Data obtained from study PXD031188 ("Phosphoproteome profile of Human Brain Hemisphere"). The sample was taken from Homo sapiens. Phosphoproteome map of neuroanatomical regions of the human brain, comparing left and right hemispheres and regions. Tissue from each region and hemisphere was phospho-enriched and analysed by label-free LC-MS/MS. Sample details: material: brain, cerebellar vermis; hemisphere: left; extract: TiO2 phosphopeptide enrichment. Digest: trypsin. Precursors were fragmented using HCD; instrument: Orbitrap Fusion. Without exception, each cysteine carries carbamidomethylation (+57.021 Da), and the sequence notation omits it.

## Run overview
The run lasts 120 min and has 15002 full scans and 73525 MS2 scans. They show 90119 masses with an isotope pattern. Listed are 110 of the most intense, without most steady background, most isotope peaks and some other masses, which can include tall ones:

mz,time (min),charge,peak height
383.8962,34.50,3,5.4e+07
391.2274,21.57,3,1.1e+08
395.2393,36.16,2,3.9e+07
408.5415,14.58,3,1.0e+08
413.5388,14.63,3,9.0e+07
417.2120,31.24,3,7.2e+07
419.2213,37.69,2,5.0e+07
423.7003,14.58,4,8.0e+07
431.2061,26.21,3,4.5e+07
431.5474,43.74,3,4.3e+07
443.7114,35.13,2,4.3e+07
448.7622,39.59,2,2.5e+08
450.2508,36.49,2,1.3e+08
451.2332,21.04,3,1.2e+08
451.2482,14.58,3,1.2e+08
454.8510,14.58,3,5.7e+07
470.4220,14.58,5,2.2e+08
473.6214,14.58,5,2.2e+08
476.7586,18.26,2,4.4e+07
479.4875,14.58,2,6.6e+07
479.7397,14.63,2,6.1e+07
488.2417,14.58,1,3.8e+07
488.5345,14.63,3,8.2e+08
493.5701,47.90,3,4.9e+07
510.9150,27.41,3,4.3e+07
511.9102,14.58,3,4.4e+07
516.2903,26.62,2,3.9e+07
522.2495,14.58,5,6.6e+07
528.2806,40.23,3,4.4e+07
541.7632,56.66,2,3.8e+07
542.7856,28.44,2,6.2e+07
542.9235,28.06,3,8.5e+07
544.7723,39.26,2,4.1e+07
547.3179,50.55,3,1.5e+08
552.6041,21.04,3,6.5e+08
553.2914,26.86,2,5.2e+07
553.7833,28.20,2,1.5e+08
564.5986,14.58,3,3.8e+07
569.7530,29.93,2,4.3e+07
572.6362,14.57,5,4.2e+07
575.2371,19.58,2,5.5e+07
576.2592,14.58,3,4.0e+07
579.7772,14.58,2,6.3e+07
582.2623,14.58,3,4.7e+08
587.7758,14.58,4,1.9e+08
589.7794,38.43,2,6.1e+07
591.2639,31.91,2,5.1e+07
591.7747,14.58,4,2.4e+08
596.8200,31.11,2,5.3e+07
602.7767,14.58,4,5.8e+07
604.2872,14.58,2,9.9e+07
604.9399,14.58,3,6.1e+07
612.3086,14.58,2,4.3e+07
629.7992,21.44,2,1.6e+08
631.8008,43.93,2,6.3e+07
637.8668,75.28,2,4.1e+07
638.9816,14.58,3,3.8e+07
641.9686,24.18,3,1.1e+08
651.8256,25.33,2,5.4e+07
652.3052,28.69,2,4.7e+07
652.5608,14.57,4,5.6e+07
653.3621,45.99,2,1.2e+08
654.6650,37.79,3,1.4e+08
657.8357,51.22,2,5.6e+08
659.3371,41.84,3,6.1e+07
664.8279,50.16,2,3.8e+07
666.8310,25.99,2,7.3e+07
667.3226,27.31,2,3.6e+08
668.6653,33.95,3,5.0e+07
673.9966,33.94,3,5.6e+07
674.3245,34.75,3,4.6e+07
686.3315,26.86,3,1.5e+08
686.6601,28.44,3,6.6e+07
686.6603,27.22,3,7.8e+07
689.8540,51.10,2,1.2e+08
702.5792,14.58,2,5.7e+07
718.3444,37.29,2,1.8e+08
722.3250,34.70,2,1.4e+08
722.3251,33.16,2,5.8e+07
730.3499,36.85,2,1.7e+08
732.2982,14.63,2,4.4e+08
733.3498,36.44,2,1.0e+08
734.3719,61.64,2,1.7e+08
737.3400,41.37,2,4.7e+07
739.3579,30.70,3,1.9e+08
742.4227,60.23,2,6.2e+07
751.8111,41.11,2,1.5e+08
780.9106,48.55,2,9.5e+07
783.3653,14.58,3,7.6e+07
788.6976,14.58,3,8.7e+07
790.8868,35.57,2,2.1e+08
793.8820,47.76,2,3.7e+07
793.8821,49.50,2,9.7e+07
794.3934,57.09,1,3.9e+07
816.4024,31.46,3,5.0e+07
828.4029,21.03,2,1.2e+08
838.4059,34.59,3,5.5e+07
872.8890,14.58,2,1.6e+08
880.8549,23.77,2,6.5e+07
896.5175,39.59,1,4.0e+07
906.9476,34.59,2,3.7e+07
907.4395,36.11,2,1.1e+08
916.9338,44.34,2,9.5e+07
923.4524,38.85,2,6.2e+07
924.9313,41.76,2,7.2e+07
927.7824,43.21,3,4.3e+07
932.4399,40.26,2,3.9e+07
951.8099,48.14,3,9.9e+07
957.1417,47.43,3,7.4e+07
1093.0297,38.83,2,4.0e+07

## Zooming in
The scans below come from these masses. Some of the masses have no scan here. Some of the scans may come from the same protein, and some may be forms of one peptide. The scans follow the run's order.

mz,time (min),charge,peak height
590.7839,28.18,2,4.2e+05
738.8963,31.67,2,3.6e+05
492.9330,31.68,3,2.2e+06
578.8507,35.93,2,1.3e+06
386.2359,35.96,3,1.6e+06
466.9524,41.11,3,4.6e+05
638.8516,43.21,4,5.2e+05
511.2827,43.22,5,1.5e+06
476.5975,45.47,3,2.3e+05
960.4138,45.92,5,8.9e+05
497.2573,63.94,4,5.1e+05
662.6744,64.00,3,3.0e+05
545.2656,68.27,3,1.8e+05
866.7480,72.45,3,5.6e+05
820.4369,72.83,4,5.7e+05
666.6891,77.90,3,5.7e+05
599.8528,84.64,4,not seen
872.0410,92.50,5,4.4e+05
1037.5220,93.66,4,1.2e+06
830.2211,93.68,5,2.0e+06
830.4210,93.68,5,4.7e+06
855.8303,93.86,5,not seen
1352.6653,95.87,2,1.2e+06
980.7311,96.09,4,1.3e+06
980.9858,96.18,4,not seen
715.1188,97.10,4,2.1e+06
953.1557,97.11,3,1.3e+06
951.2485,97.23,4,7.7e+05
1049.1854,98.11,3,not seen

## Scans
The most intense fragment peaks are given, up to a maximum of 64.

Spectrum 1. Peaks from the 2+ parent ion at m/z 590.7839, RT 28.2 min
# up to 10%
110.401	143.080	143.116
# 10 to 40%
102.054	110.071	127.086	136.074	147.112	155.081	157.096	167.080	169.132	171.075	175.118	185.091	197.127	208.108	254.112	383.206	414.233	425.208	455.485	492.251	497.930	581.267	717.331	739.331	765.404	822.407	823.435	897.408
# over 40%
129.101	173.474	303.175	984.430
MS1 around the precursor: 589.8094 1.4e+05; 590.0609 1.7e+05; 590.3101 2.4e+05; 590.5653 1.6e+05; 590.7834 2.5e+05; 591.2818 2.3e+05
Candidate: VPSSASAYDQR
Reliability: confident
Also possible: none
Source protein: Tenascin-X (TNXB, P22105)
Peak assignments: 136.074: Imm-Y, 169.132: a2, 175.118: y1, 197.127: b2, 303.175: y2, 581.267: y4, 739.331: y6, 897.408: y8, 984.430: y9

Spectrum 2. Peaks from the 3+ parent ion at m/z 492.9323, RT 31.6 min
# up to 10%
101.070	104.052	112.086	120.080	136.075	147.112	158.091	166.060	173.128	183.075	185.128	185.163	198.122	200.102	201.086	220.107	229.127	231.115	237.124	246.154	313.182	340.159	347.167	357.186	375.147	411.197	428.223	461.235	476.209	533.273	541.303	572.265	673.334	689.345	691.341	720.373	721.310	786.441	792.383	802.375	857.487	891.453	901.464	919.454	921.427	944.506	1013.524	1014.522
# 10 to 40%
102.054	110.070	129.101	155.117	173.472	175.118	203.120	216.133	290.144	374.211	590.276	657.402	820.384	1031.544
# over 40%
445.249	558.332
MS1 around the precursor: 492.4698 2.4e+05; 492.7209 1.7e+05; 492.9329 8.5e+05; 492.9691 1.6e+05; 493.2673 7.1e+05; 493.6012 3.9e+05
Candidate: VMSKSSAEVIAQAR
Reliability: confident
Also possible: none
Source protein: Dihydropyrimidinase-related protein 2 (DPYSL2, Q16555)
Peak assignments: 101.070: Imm-Q, 102.054: Imm-E, 104.052: Imm-M, 112.086: Imm-R-17, 158.091: y1-17, 175.118: y1, 183.075: int. AE-18, 185.128: int. IA, 198.122: int. SK-18, 200.102: int. AQ, 201.086: int. AE, 203.120: a2, 216.133: int. SK, 229.127: y2-17, 231.115: b2, 246.154: y2, 357.186: y3-17, 374.211: y3, 375.147: int. SSAE, 428.223: y4-17, 445.249: y4, 533.273: b5, 541.303: y5-17, 558.332: y5, 657.402: y6, 673.334: b7-18, 691.341: b7, 786.441: y7, 792.383: a8, 802.375: b8-18, 820.384: b8, 857.487: y8, 891.453: a9, 919.454: b9, 944.506: y9, 1013.524: y10-18, 1014.522: b10-18, 1031.544: y10

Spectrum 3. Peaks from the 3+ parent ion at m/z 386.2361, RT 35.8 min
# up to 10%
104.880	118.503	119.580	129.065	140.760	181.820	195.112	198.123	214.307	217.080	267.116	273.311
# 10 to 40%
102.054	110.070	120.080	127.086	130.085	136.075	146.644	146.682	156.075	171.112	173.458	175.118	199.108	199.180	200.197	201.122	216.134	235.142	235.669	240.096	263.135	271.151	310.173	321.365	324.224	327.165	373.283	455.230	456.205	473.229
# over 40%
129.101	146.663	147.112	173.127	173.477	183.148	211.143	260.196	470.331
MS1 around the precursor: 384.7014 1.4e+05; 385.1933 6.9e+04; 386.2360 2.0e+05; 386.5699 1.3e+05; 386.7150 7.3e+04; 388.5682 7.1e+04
Candidate: SKEQLTPLIK
Reliability: fairly confident
Also possible: none
Source protein: Apolipoprotein A-II (APOA2, P02652)
Peak assignments: 102.054: Imm-E, 129.101: y1-18, 130.085: y1-17, 147.112: y1, 198.123: b2-18, 199.108: b2-17, 216.134: b2, 235.669: y4(2+), 260.196: y2, 324.224: int. PLI, 327.165: b3-18, 373.283: y3, 456.205: b4-17, 470.331: y4, 473.229: b4

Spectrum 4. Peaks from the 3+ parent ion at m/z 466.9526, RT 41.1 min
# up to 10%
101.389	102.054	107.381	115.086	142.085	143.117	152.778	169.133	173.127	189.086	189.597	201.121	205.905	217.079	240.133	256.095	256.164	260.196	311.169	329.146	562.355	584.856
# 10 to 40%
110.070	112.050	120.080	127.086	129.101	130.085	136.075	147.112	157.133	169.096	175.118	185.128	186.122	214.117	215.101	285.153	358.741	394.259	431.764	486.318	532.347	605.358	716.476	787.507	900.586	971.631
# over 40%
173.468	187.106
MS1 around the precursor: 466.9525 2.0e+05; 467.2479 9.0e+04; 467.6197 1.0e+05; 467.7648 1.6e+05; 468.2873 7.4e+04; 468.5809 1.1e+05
Candidate: DVNVAIAAIKTKR
Reliability: confident
Also possible: none
Source protein: Tubulin alpha-8 chain (TUBA8, Q9NY65)
Peak assignments: 175.118: y1, 187.106: a2, 215.101: b2, 256.164: int. AIA, 285.153: int. NVA, 329.146: b3, 358.741: y6(2+), 394.259: y7(2+), 486.318: y9(2+), 532.347: y4, 716.476: y6, 787.507: y7, 900.586: y8, 971.631: y9

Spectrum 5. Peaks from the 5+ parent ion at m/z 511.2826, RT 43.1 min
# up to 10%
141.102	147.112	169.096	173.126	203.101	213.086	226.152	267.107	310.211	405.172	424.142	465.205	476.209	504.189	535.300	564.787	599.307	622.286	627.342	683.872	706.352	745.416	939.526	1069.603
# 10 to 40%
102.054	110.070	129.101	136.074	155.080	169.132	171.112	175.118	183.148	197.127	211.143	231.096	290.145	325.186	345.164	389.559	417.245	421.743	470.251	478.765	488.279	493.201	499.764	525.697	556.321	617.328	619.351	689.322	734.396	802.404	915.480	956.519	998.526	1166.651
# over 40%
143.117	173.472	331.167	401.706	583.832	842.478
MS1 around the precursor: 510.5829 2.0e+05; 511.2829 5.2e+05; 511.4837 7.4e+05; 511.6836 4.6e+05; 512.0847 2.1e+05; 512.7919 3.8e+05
Candidate: VAPEEHPVLLTEAPLNPKANREK
Reliability: fairly confident
Also possible: none
Source protein: Actin, cytoplasmic 2 (ACTG1, P63261) (or a close relative)
Peak assignments: 102.054: Imm-E, 110.070: Imm-H, 129.101: y1-18, 143.117: a2, 147.112: y1, 171.112: b2, 310.211: int. PVL, 325.186: int. PLN, 389.559: y10(3+), 421.743: y7(2+), 470.251: y8-17(2+), 478.765: y8(2+), 493.201: int. PEEH, 535.300: y9(2+), 583.832: y10(2+), 617.328: y5, 619.351: y11(2+), 683.872: y12(2+), 689.322: int. PEEHPV, 734.396: y13(2+), 842.478: y7, 956.519: y8, 1069.603: y9, 1166.651: y10

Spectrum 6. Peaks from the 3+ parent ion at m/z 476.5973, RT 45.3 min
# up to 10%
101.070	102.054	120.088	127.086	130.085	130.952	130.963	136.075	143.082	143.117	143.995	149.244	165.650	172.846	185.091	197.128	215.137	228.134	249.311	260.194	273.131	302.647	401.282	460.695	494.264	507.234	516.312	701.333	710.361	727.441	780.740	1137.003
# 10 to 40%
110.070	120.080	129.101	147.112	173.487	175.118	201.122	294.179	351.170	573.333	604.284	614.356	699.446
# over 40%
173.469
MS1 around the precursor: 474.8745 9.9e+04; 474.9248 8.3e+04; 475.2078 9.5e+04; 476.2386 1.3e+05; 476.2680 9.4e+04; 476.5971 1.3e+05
Candidate: SIRGLSLPPACTR
Reliability: confident
Also possible: none
Source protein: Creatine kinase U-type, mitochondrial (CKMT1A, P12532) (or a close relative)
Peak assignments: 175.118: y1, 201.122: b2, 302.647: y5(2+), 351.170: y6(2+), 507.234: y4, 604.284: y5, 614.356: b6, 699.446: a7, 701.333: y6, 727.441: b7

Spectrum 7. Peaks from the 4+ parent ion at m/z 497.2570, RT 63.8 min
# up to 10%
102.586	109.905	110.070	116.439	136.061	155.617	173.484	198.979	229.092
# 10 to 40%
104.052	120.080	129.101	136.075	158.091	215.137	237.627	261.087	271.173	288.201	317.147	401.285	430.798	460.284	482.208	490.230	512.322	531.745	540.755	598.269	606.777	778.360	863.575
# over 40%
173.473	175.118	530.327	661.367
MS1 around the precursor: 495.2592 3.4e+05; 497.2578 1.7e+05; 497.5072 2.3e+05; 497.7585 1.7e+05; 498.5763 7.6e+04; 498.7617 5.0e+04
Candidate: NNKDSHSLTTNIMEILR
Reliability: fairly confident
Also possible: none
Source protein: Fibrinogen alpha chain (FGA, P02671)
Peak assignments: 104.052: Imm-M, 110.070: Imm-H, 158.091: y1-17, 175.118: y1, 215.137: int. LT, 229.092: b2, 261.087: int. ME, 271.173: y2-17, 288.201: y2, 401.285: y3, 490.230: b9-18(2+), 512.322: y4-18, 530.327: y4, 540.755: b10-18(2+), 598.269: b11-17(2+), 606.777: b11(2+), 661.367: y5

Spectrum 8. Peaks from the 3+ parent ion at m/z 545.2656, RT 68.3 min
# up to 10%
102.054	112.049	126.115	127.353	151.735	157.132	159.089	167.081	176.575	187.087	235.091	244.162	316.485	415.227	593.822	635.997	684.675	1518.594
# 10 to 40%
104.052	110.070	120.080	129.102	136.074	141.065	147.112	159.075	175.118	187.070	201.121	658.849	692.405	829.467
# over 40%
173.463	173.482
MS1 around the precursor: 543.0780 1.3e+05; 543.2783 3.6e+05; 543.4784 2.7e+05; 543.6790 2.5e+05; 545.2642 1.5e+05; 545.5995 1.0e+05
Candidate: GEMMDLQHGSLFLR
Reliability: fairly confident
Also possible: none
Source protein: L-lactate dehydrogenase A chain (LDHA, P00338)
Peak assignments: 102.054: Imm-E, 104.052: Imm-M, 110.070: Imm-H, 120.080: Imm-F, 159.075: a2, 175.118: y1, 187.070: b2, 692.405: y6, 829.467: y7

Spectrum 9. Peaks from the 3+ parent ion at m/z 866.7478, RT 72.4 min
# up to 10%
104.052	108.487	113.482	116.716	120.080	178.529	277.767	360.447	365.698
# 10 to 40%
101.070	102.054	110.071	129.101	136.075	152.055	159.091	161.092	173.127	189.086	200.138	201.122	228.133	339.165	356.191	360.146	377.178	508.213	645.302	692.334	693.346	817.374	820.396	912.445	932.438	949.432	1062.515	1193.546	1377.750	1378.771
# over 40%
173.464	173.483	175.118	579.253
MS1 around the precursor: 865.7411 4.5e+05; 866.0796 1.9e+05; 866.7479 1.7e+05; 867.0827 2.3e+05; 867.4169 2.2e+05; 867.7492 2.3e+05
Candidate: TSISGNWKTNTGSAMLEQIAMSDR
Reliability: fairly confident
Also possible: none
Source protein: Synapsin-2 (SYN2, Q92777)
Peak assignments: 101.070: Imm-Q, 102.054: Imm-E, 104.052: Imm-M, 159.091: Imm-W, 161.092: a2, 175.118: y1, 189.086: b2, 360.146: y3-17, 377.178: y3, 508.213: y4, 579.253: y5, 692.334: y6, 820.396: y7, 949.432: y8, 1062.515: y9, 1193.546: y10

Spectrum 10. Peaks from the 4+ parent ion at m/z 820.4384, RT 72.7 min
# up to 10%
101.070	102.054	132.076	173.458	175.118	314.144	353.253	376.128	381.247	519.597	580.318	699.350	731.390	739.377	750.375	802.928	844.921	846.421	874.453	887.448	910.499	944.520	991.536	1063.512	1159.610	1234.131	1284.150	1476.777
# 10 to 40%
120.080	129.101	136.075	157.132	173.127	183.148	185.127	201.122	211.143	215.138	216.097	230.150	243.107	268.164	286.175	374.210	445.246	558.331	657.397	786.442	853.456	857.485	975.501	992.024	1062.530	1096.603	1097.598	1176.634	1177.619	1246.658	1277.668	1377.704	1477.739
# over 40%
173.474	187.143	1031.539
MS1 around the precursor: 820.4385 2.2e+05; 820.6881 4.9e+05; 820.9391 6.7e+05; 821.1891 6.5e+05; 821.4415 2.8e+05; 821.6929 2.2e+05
Relative to scan 2, the neutral mass is about 1801.95 Da heavier. The peaks in common include that scan's y3, y4, y5, y6, y7, y8, y9 and y10.
Candidate: AITIANQTNCPLYITKVMSKSSAEVIAQAR
Reliability: confident
Also possible: none
Source protein: Dihydropyrimidinase-related protein 2 (DPYSL2, Q16555)
Peak assignments: 101.070: Imm-Q, 102.054: Imm-E, 136.075: Imm-Y, 157.132: a2, 175.118: y1, 183.148: int. PL-28, 185.127: b2, 187.143: int. IT-28, 211.143: int. PL, 215.138: int. IT, 216.097: int. TN, 230.150: int. TK, 243.107: int. NQ, 268.164: b3-18, 286.175: b3, 314.144: int. ANQ, 374.210: y3, 376.128: int. TNC, 381.247: b4-18, 445.246: y4, 558.331: y5, 580.318: y11(2+), 657.397: y6, 731.390: y20(3+), 786.442: y7, 802.928: y15(2+), 853.456: y16(2+), 857.485: y8, 944.520: y9, 991.536: y18(2+), 1031.539: y10, 1096.603: y20(2+), 1159.610: b21-17(2+), 1176.634: y21(2+), 1246.658: y12, 1284.150: y23(2+), 1377.704: y13, 1476.777: y14

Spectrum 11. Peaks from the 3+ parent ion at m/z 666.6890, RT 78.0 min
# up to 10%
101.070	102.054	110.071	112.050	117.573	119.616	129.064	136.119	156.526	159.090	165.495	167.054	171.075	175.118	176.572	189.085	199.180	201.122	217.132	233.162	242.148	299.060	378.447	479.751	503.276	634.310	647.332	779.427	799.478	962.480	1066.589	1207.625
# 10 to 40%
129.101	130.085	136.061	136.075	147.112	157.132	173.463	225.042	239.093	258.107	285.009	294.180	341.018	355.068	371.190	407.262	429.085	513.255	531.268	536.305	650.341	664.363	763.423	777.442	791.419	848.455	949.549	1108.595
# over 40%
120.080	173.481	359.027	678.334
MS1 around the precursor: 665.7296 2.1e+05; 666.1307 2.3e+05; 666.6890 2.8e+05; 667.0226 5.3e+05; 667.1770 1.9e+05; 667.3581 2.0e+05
Candidate: KMAVTFIGNSTAIQELFK
Reliability: fairly confident
Also possible: none
Source protein: Tubulin beta chain (TUBB, P07437)
Peak assignments: 101.070: Imm-Q, 102.054: Imm-E, 120.080: Imm-F, 129.101: y1-18, 130.085: y1-17, 147.112: y1, 294.180: y2, 371.190: int. IQE, 407.262: y3, 536.305: y4, 647.332: y5-17, 664.363: y5, 777.442: y6, 1207.625: y11

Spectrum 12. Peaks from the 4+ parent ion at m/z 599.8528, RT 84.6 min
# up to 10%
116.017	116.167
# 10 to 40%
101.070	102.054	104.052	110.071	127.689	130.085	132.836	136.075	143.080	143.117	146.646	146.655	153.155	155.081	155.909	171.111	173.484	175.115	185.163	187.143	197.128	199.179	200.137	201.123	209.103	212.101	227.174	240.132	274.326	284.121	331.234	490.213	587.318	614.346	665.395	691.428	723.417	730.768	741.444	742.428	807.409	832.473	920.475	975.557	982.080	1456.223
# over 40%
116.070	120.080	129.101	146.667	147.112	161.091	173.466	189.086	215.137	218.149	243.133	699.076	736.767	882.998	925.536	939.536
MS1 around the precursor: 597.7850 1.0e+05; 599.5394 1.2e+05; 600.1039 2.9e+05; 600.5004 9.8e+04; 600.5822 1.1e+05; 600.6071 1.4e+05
Candidate: STITSR(me)EVQTAVRLLLPGELAK
Reliability: doubtful
Also possible: STITSREVQTAVR(me)LLLPGELAK (doubtful)
Source protein: Histone H2B type 3-B (H2BC26, Q8N257), if the peptide is right
Peak assignments (best match): 101.070: Imm-Q, 102.054: Imm-E, 129.101: y1-18, 130.085: y1-17, 147.112: y1, 161.091: a2, 189.086: b2, 200.137: y2-18, 201.123: y2-17, 218.149: y2, 284.121: int. PGE, 331.234: y3, 614.346: y6, 665.395: y18(3+), 699.076: y19(3+), 736.767: y20(3+)

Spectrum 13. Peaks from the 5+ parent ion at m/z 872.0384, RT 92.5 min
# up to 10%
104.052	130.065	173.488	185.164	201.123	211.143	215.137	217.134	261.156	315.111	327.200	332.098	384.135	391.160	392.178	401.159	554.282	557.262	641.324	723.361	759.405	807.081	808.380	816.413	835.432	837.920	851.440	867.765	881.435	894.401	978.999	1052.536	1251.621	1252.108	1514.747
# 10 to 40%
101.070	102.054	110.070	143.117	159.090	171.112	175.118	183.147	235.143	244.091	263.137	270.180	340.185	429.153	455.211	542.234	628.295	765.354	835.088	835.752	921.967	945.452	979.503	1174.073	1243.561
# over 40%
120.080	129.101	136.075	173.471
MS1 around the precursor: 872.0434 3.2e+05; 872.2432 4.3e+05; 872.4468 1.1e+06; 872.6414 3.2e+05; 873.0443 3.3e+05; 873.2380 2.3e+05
Candidate: YVEPIEDVPCGNIVGLVGVDQFLVKTGTITTFEHAHNMR
Reliability: fairly confident
Also possible: none
Source protein: Elongation factor 2 (EEF2, P13639)
Peak assignments: 101.070: Imm-Q, 102.054: Imm-E, 104.052: Imm-M, 110.070: Imm-H, 120.080: Imm-F, 136.075: Imm-Y, 175.118: y1, 235.143: a2, 263.137: b2, 270.180: int. IVG, 315.111: int. PCG, 327.200: int. NIV, 332.098: int. CGN, 340.185: int. EPI, 391.160: int. DQF, 392.178: b3, 429.153: int. PCGN, 455.211: int. PIED, 542.234: int. PCGNI, 554.282: int. PIEDV, 557.262: y4, 628.295: y5, 765.354: y6, 808.380: y14(2+), 867.765: y23(3+), 894.401: y7, 921.967: y16(2+), 945.452: b8, 1243.561: y10, 1251.621: y22(2+)

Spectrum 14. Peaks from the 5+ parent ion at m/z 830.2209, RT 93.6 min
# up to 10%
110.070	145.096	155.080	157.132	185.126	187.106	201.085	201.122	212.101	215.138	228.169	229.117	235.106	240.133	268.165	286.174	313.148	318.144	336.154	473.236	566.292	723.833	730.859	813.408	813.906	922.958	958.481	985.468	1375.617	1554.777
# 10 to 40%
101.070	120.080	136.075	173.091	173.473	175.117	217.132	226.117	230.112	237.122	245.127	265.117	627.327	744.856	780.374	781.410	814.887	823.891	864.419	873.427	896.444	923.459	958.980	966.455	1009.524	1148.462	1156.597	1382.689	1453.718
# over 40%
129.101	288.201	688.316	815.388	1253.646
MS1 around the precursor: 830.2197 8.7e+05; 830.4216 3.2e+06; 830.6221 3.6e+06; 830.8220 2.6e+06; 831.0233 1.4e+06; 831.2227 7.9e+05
Candidate: VKVENHYDFQDIASVVALTQTYATAEPFIDSKYDIR
Reliability: confident
Also possible: none
Source protein: Synapsin-2 (SYN2, Q92777)
Peak assignments: 101.070: Imm-Q, 110.070: Imm-H, 120.080: Imm-F, 136.075: Imm-Y, 145.096: int. AT-28, 155.080: int. AT-18, 157.132: int. IA-28, 173.091: int. AT, 175.117: y1, 185.126: int. IA, 187.106: int. SV, 201.085: int. AE, 201.122: int. VE-28, 212.101: int. TQ-18, 215.138: int. LT, 217.132: int. PF-28, 228.169: b2, 229.117: int. VE, 230.112: int. TQ, 235.106: int. YA, 237.122: int. TY-28, 245.127: int. PF, 265.117: int. TY, 268.165: int. SVV-18, 286.174: int. SVV, 288.201: y2, 318.144: int. TYA-18, 336.154: int. TYA, 473.236: int. PFID, 566.292: y4, 627.327: y10(2+), 688.316: b11(2+), 744.856: b12(2+), 780.374: b13(2+), 781.410: y6, 813.408: y14(2+), 813.906: y14(2+) 13C, 814.887: b14-18(2+), 815.388: b14-17(2+), 823.891: b14(2+), 864.419: b15-18(2+), 873.427: b15(2+), 896.444: y7, 922.958: b16(2+), 923.459: b16(2+) 13C, 958.481: b17(2+), 958.980: b17(2+) 13C, 985.468: b8, 1009.524: y8, 1156.597: y9, 1253.646: y10, 1375.617: b11, 1382.689: y11, 1453.718: y12, 1554.777: y13

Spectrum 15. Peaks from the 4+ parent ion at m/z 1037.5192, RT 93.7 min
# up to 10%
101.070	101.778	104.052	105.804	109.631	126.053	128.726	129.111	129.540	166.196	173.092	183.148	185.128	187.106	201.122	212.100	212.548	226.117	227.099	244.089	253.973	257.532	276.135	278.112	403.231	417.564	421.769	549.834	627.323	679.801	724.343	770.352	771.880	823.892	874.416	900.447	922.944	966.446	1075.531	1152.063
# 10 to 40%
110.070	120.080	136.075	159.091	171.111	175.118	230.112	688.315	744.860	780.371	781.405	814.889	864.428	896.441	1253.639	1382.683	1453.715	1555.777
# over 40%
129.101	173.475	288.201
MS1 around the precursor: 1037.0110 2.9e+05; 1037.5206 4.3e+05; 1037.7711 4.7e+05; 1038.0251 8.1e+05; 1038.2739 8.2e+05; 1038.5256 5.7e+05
The same neutral mass as scan 14, in a different charge state and at about the same time. The peaks in common include that scan's y1, y2, y6, y7, y10, y10(2+), y11 and y12.
Candidate: VKVENHYDFQDIASVVALTQTYATAEPFIDSKYDIR
Reliability: fairly confident
Also possible: none
Source protein: Synapsin-2 (SYN2, Q92777)
Peak assignments: 101.070: Imm-Q, 110.070: Imm-H, 120.080: Imm-F, 129.111: Imm-R, 136.075: Imm-Y, 171.111: int. VA, 173.092: int. AT, 175.118: y1, 185.128: int. IA, 187.106: int. SV, 212.100: int. TQ-18, 227.099: int. EP, 230.112: int. TQ, 244.089: int. EN, 276.135: int. FQ, 288.201: y2, 403.231: y3, 627.323: y10(2+), 679.801: b11-17(2+), 688.315: b11(2+), 744.860: b12(2+), 780.371: b13(2+), 781.405: y6, 814.889: b14-18(2+), 823.892: b14(2+), 864.428: b15-18(2+), 896.441: y7, 922.944: b16(2+), 1152.063: y20(2+), 1253.639: y10, 1382.683: y11, 1453.715: y12

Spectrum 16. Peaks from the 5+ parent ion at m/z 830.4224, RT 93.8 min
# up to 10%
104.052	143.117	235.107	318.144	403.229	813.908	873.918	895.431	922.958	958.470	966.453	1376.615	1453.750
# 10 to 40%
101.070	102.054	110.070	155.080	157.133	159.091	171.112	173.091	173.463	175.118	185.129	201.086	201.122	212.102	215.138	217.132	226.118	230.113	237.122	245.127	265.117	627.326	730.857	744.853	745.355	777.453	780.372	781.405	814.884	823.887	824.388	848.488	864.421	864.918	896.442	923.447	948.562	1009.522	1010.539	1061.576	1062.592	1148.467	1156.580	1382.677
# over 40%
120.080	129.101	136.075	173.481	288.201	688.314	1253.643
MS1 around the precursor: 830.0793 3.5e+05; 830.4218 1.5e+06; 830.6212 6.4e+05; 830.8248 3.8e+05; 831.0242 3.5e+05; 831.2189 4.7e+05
Candidate: VKVENHYDFQDIASVVALTQTYATAEPFIDSKYDIR picked at isotope +1
Reliability: fairly confident
Also possible: none
Source protein: Synapsin-2 (SYN2, Q92777)
Peak assignments: 101.070: Imm-Q, 102.054: Imm-E, 110.070: Imm-H, 120.080: Imm-F, 136.075: Imm-Y, 143.117: int. VA-28, 155.080: int. AT-18, 157.133: int. IA-28, 171.112: int. VA, 173.091: int. AT, 175.118: y1, 185.129: int. IA, 201.086: int. AE, 212.102: int. TQ-18, 215.138: int. LT, 217.132: int. PF-28, 230.113: int. TQ, 235.107: int. YA, 237.122: int. TY-28, 245.127: int. PF, 265.117: int. TY, 288.201: y2, 403.229: y3, 627.326: y10(2+), 688.314: b11(2+), 744.853: b12(2+), 745.355: b12(2+) 13C, 780.372: b13(2+), 781.405: y6, 814.884: b14-18(2+), 823.887: b14(2+), 824.388: b14(2+) 13C, 864.421: b15-18(2+), 864.918: b15-17(2+), 896.442: y7, 922.958: b16(2+), 958.470: b17(2+), 1009.522: y8, 1156.580: y9, 1253.643: y10, 1382.677: y11

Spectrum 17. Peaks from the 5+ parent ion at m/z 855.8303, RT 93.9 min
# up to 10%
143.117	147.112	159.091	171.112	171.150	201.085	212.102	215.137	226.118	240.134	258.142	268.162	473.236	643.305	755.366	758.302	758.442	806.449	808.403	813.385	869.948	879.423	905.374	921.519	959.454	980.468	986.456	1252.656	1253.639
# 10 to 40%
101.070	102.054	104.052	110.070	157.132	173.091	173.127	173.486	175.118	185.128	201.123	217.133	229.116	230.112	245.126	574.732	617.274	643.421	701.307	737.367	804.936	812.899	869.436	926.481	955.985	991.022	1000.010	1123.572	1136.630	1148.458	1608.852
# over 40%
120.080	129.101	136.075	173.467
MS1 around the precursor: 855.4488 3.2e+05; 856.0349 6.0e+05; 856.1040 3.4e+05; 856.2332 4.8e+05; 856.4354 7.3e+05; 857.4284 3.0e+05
Candidate: VENHYDFQDIASVVALTQTYATAEPFIDSKYDIRVQK
Reliability: fairly confident
Also possible: none
Source protein: Synapsin-2 (SYN2, Q92777)
Peak assignments: 101.070: Imm-Q, 102.054: Imm-E, 110.070: Imm-H, 120.080: Imm-F, 129.101: y1-18, 136.075: Imm-Y, 147.112: y1, 201.123: a2, 229.116: b2, 258.142: y2-17, 473.236: int. PFID, 574.732: b9(2+), 643.421: y5, 701.307: b12-18(2+), 758.302: b6, 758.442: y6, 804.936: y13(2+), 905.374: b7, 921.519: y7, 991.022: y17(2+), 1136.630: y9, 1148.458: b9, 1608.852: y13

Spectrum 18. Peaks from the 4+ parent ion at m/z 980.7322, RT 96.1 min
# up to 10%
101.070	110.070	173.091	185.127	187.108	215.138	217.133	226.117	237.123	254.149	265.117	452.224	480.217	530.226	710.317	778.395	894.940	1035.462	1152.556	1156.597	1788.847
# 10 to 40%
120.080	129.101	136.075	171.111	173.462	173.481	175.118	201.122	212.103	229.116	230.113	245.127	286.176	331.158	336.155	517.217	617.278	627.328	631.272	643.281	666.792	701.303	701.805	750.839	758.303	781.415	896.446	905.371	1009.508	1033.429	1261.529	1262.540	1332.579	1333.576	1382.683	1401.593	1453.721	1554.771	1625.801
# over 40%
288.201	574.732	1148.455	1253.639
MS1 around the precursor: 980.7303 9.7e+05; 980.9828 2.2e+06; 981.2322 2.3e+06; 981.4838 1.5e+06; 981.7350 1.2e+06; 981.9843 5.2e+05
Against scan 15, this peptide measures about 227.15 Da lighter. Recurring here: that scan's y1, y2, y6, y7, y10, y10(2+), y11 and y12. Shifted by that mass, divided by the ion's charge: scan 15's b11(2+) to 574.732 (b9(2+) here), b12(2+) to 631.272 (b10(2+) here), b13(2+) to 666.792 (b11(2+) here), b14(2+) to 710.317 (b12(2+) here).
Candidate: VENHYDFQDIASVVALTQTYATAEPFIDSKYDIR
Reliability: confident
Also possible: none
Source protein: Synapsin-2 (SYN2, Q92777)
Peak assignments: 101.070: Imm-Q, 110.070: Imm-H, 120.080: Imm-F, 136.075: Imm-Y, 171.111: int. VA, 173.091: int. AT, 175.118: y1, 185.127: int. IA, 187.108: int. SV, 201.122: a2, 212.103: int. TQ-18, 215.138: int. LT, 217.133: int. PF-28, 229.116: b2, 230.113: int. TQ, 237.123: int. TY-28, 245.127: int. PF, 265.117: int. TY, 286.176: int. SVV, 288.201: y2, 331.158: int. TQT, 336.155: int. TYA, 452.224: a4, 480.217: b4, 517.217: b8(2+), 574.732: b9(2+), 627.328: y10(2+), 631.272: b10(2+), 643.281: b5, 666.792: b11(2+), 701.303: b12-18(2+), 701.805: b12-18(2+) 13C, 710.317: b12(2+), 750.839: b13-18(2+), 758.303: b6, 781.415: y6, 894.940: y15(2+), 896.446: y7, 905.371: b7, 1033.429: b8, 1148.455: b9, 1156.597: y9, 1253.639: y10, 1261.529: b10, 1262.540: b10 13C, 1332.579: b11, 1333.576: b11 13C, 1382.683: y11, 1401.593: b12-18, 1453.721: y12, 1554.771: y13, 1625.801: y14, 1788.847: y15

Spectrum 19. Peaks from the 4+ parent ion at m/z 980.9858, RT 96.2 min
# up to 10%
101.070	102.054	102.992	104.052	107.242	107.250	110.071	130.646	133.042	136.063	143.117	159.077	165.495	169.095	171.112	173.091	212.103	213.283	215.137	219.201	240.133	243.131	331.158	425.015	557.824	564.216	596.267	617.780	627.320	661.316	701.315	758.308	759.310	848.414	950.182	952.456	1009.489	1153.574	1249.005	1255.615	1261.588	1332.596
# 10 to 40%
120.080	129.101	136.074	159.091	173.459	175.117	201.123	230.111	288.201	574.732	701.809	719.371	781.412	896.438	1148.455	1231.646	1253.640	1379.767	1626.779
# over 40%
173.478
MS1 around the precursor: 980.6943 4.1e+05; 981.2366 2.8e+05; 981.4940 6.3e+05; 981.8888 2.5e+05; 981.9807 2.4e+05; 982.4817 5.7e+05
Candidate: VENHYDFQDIASVVALTQTYATAEPFIDSKYDIR picked at isotope +1
Reliability: fairly confident
Also possible: none
Source protein: Synapsin-2 (SYN2, Q92777)
Peak assignments: 101.070: Imm-Q, 102.054: Imm-E, 110.071: Imm-H, 120.080: Imm-F, 136.074: Imm-Y, 175.117: y1, 201.123: a2, 288.201: y2, 331.158: int. TQT, 574.732: b9(2+), 627.320: y10(2+), 758.308: b6, 759.310: b6 13C, 781.412: y6, 896.438: y7, 1009.489: y17(2+), 1148.455: b9, 1253.640: y10

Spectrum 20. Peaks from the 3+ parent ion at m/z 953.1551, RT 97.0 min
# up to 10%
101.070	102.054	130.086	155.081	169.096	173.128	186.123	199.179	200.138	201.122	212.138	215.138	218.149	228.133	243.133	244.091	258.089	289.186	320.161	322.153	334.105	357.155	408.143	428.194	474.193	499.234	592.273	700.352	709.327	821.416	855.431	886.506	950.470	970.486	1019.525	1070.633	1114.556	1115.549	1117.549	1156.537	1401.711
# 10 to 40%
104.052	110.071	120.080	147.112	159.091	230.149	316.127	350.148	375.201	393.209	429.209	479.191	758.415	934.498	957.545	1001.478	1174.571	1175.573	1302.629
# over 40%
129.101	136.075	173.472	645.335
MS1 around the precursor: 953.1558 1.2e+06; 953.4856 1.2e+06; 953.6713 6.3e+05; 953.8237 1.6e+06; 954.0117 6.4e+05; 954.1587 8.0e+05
Candidate: TKYWELIYEDSMDLIAKLPCVAAK
Reliability: confident
Also possible: none
Source protein: Citrate synthase, mitochondrial (CS, O75390)
Peak assignments: 102.054: Imm-E, 104.052: Imm-M, 129.101: y1-18, 130.086: y1-17, 136.075: Imm-Y, 147.112: y1, 159.091: Imm-W, 200.138: y2-18, 201.122: y2-17, 212.138: b2-18, 218.149: y2, 230.149: b2, 289.186: y3, 334.105: int. DSM, 357.155: int. PCV, 375.201: b3-18, 393.209: b3, 428.194: int. PCVA, 429.209: int. WEL, 479.191: int. YWE, 499.234: int. PCVAA, 592.273: int. YWEL, 645.335: y6, 758.415: y7, 821.416: b6, 886.506: y8, 934.498: b7, 957.545: y9, 1070.633: y10

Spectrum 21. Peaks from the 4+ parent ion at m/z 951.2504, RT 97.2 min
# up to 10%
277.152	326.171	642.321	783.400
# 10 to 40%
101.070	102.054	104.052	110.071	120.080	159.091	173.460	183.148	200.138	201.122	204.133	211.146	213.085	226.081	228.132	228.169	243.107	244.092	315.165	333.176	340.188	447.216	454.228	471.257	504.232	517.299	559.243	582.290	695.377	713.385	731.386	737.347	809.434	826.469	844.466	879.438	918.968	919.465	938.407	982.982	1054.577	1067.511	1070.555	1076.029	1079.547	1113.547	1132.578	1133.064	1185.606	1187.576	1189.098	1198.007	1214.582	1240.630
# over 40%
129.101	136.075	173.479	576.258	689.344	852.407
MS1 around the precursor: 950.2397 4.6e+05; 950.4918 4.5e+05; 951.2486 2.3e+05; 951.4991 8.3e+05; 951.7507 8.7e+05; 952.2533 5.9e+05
Candidate: VKTSTVDLPIENQLLWQIDREMLNLYIENEGK
Reliability: confident
Also possible: none
Source protein: Heat shock 70 kDa protein 4 (HSPA4, P34932)
Peak assignments: 101.070: Imm-Q, 102.054: Imm-E, 104.052: Imm-M, 129.101: y1-18, 136.075: Imm-Y, 159.091: Imm-W, 200.138: int. LN-28, 201.122: int. TV, 204.133: y2, 211.146: b2-17, 226.081: int. EN-18, 228.132: int. LN, 228.169: b2, 243.107: int. NQ, 244.092: int. EN, 277.152: int. LY, 315.165: y3-18, 326.171: int. DLP, 333.176: y3, 340.188: int. PIE, 447.216: y4, 454.228: int. PIEN, 517.299: b5, 559.243: y5-17, 576.258: y5, 582.290: int. PIENQ, 689.344: y6, 713.385: b13(2+), 731.386: b7, 826.469: b15(2+), 844.466: b8, 852.407: y7, 918.968: y15(2+), 919.465: y15(2+) 13C, 982.982: y16(2+), 1067.511: y17-17(2+), 1076.029: y17(2+), 1079.547: y9, 1132.578: y18(2+), 1189.098: y19(2+)

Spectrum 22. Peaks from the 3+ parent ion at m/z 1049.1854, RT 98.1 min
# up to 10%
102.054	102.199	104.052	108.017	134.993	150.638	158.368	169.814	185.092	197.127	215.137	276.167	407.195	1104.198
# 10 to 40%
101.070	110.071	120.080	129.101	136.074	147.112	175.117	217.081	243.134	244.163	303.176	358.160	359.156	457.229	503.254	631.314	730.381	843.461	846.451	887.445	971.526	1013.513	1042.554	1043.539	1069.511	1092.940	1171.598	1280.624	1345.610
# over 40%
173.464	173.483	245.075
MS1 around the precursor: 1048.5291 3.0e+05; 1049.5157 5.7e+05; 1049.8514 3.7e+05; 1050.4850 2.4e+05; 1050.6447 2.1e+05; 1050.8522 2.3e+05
Candidate: DELVEFQEGSRELEAELEAQLVQAEQR
Reliability: confident
Also possible: none
Source protein: Nuclear distribution protein nudE-like 1 (NDEL1, Q9GZM8)
Peak assignments: 101.070: Imm-Q, 102.054: Imm-E, 120.080: Imm-F, 175.117: y1, 215.137: int. EL-28, 217.081: a2, 243.134: int. EL, 245.075: b2, 303.176: y2, 358.160: b3, 457.229: b4, 503.254: y4, 631.314: y5, 730.381: y6, 843.461: y7, 971.526: y8, 1042.554: y9, 1171.598: y10, 1280.624: y22(2+)

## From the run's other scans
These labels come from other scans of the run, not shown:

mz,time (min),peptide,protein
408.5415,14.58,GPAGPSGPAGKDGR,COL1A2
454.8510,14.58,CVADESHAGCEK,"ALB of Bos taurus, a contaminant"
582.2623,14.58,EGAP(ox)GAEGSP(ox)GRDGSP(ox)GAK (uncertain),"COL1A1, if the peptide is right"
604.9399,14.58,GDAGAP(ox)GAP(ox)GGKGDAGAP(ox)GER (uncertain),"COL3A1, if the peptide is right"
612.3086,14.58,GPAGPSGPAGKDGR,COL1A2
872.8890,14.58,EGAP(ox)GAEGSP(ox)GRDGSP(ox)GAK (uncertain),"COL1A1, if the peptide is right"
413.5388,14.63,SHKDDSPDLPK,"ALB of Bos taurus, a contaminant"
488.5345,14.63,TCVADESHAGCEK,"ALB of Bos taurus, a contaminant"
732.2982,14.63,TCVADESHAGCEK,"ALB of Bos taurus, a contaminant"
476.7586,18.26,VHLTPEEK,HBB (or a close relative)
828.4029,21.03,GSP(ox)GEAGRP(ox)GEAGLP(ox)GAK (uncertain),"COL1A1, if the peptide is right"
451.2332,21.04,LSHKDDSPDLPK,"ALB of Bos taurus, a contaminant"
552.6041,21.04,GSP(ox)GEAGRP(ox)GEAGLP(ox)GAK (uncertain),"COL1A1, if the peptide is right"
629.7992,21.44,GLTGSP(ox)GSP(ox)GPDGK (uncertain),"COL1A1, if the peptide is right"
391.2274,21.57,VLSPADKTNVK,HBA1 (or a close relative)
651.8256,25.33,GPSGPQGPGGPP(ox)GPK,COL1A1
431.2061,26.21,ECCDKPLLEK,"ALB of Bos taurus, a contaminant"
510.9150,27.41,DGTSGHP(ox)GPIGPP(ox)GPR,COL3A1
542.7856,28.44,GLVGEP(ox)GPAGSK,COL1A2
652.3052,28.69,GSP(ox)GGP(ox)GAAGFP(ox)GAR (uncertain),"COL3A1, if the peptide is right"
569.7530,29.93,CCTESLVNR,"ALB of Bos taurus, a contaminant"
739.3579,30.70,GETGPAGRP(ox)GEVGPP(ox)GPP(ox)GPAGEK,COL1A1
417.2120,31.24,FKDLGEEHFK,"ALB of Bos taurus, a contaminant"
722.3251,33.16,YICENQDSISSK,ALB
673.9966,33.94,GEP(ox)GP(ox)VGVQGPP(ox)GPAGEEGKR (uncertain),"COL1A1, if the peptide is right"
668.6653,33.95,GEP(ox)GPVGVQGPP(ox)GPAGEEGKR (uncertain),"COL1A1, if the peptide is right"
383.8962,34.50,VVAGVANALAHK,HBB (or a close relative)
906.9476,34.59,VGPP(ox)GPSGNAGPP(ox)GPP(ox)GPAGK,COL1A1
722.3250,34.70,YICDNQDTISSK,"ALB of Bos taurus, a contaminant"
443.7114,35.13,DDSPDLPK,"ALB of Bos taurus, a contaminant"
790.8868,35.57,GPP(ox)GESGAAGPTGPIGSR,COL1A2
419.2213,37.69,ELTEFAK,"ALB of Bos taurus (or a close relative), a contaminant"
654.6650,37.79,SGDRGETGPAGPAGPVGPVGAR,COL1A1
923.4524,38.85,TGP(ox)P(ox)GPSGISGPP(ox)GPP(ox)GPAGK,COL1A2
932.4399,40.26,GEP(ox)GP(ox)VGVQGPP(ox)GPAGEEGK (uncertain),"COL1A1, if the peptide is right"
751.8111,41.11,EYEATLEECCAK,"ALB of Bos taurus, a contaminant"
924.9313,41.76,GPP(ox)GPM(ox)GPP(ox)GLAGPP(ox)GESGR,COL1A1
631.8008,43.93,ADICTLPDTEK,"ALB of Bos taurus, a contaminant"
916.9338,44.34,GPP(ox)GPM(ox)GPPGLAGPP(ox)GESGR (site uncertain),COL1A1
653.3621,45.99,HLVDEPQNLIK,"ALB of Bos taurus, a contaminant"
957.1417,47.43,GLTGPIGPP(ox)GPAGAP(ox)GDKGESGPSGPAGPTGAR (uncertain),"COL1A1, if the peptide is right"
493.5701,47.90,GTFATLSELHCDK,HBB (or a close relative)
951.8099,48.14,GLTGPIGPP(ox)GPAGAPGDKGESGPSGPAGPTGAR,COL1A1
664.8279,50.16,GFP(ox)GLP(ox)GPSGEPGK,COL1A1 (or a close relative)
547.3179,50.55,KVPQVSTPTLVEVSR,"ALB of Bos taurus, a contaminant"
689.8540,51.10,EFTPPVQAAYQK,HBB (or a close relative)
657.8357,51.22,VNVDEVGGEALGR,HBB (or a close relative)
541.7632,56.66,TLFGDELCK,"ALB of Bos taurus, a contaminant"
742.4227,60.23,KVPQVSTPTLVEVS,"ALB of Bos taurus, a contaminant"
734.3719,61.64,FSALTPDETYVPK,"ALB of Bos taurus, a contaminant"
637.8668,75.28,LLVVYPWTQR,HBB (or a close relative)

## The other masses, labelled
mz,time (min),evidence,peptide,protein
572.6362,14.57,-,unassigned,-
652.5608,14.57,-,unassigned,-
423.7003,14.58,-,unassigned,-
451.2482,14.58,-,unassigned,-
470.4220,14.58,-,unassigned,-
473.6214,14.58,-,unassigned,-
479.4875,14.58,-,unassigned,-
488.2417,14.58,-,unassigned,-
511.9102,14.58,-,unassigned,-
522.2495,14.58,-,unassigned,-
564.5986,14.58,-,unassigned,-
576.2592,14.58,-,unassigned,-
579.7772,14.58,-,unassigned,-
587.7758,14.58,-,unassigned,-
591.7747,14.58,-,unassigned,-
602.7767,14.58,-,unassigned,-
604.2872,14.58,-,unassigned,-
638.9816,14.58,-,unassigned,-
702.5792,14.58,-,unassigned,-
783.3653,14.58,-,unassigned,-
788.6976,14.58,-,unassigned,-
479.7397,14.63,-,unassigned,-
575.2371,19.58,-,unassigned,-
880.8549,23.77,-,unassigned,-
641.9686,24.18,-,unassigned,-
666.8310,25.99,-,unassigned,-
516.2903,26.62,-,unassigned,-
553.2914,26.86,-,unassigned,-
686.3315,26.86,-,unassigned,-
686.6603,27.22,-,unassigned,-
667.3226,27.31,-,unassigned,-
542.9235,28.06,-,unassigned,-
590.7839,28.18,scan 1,VPSSASAYDQR,TNXB
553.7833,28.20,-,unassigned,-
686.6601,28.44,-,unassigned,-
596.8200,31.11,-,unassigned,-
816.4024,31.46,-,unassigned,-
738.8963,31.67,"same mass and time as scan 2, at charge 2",VMSKSSAEVIAQAR,DPYSL2
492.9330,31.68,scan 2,VMSKSSAEVIAQAR,DPYSL2
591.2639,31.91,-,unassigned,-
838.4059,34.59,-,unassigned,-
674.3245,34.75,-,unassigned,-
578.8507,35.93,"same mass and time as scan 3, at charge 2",SKEQLTPLIK,APOA2
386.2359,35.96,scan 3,SKEQLTPLIK,APOA2
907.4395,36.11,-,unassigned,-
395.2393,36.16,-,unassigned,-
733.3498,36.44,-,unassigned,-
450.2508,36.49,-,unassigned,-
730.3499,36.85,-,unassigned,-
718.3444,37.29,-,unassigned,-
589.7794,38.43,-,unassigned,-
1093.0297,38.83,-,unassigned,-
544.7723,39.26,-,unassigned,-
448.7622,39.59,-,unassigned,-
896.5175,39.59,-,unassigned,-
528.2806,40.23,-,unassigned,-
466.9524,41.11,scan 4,DVNVAIAAIKTKR,TUBA8
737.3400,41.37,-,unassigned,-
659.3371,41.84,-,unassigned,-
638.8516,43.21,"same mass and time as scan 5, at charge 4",VAPEEHPVLLTEAPLNPKANREK,ACTG1 (or a close relative)
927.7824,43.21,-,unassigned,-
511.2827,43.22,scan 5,VAPEEHPVLLTEAPLNPKANREK,ACTG1 (or a close relative)
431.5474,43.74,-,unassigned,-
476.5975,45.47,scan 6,SIRGLSLPPACTR,CKMT1A (or a close relative)
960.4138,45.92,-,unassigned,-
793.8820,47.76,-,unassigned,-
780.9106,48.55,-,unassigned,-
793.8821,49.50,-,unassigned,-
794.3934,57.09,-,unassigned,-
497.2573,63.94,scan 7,NNKDSHSLTTNIMEILR,FGA
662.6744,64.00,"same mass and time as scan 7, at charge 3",NNKDSHSLTTNIMEILR,FGA
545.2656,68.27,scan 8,GEMMDLQHGSLFLR,LDHA
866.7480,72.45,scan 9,TSISGNWKTNTGSAMLEQIAMSDR,SYN2
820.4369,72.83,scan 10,AITIANQTNCPLYITKVMSKSSAEVIAQAR,DPYSL2
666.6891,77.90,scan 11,KMAVTFIGNSTAIQELFK,TUBB
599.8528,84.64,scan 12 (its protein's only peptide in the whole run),STITSR(me)EVQTAVRLLLPGELAK (only a guess),"H2BC26, if the peptide is right (rests on one peptide)"
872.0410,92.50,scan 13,YVEPIEDVPCGNIVGLVGVDQFLVKTGTITTFEHAHNMR,EEF2
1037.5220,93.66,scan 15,VKVENHYDFQDIASVVALTQTYATAEPFIDSKYDIR,SYN2
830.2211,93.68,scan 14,VKVENHYDFQDIASVVALTQTYATAEPFIDSKYDIR,SYN2
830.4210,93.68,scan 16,VKVENHYDFQDIASVVALTQTYATAEPFIDSKYDIR picked at isotope +1,SYN2
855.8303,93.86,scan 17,VENHYDFQDIASVVALTQTYATAEPFIDSKYDIRVQK,SYN2
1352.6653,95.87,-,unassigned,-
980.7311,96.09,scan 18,VENHYDFQDIASVVALTQTYATAEPFIDSKYDIR,SYN2
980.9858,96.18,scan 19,VENHYDFQDIASVVALTQTYATAEPFIDSKYDIR picked at isotope +1,SYN2
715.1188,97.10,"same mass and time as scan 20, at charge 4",TKYWELIYEDSMDLIAKLPCVAAK,CS
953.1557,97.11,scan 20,TKYWELIYEDSMDLIAKLPCVAAK,CS
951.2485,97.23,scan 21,VKTSTVDLPIENQLLWQIDREMLNLYIENEGK,HSPA4
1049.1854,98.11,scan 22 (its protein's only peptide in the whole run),DELVEFQEGSRELEAELEAQLVQAEQR,NDEL1 (rests on one peptide)

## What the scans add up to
- Scans 2 and 10: 2 peptides of Dihydropyrimidinase-related protein 2 (DPYSL2, Q16555). These scans cover residues 239-268 of its 572 residues.
- Scans 9, 14, 15, 16, 17, 18 and 19: 4 peptides of Synapsin-2 (SYN2, Q92777). These scans cover residues 280-318 and 329-352 of its 582 residues.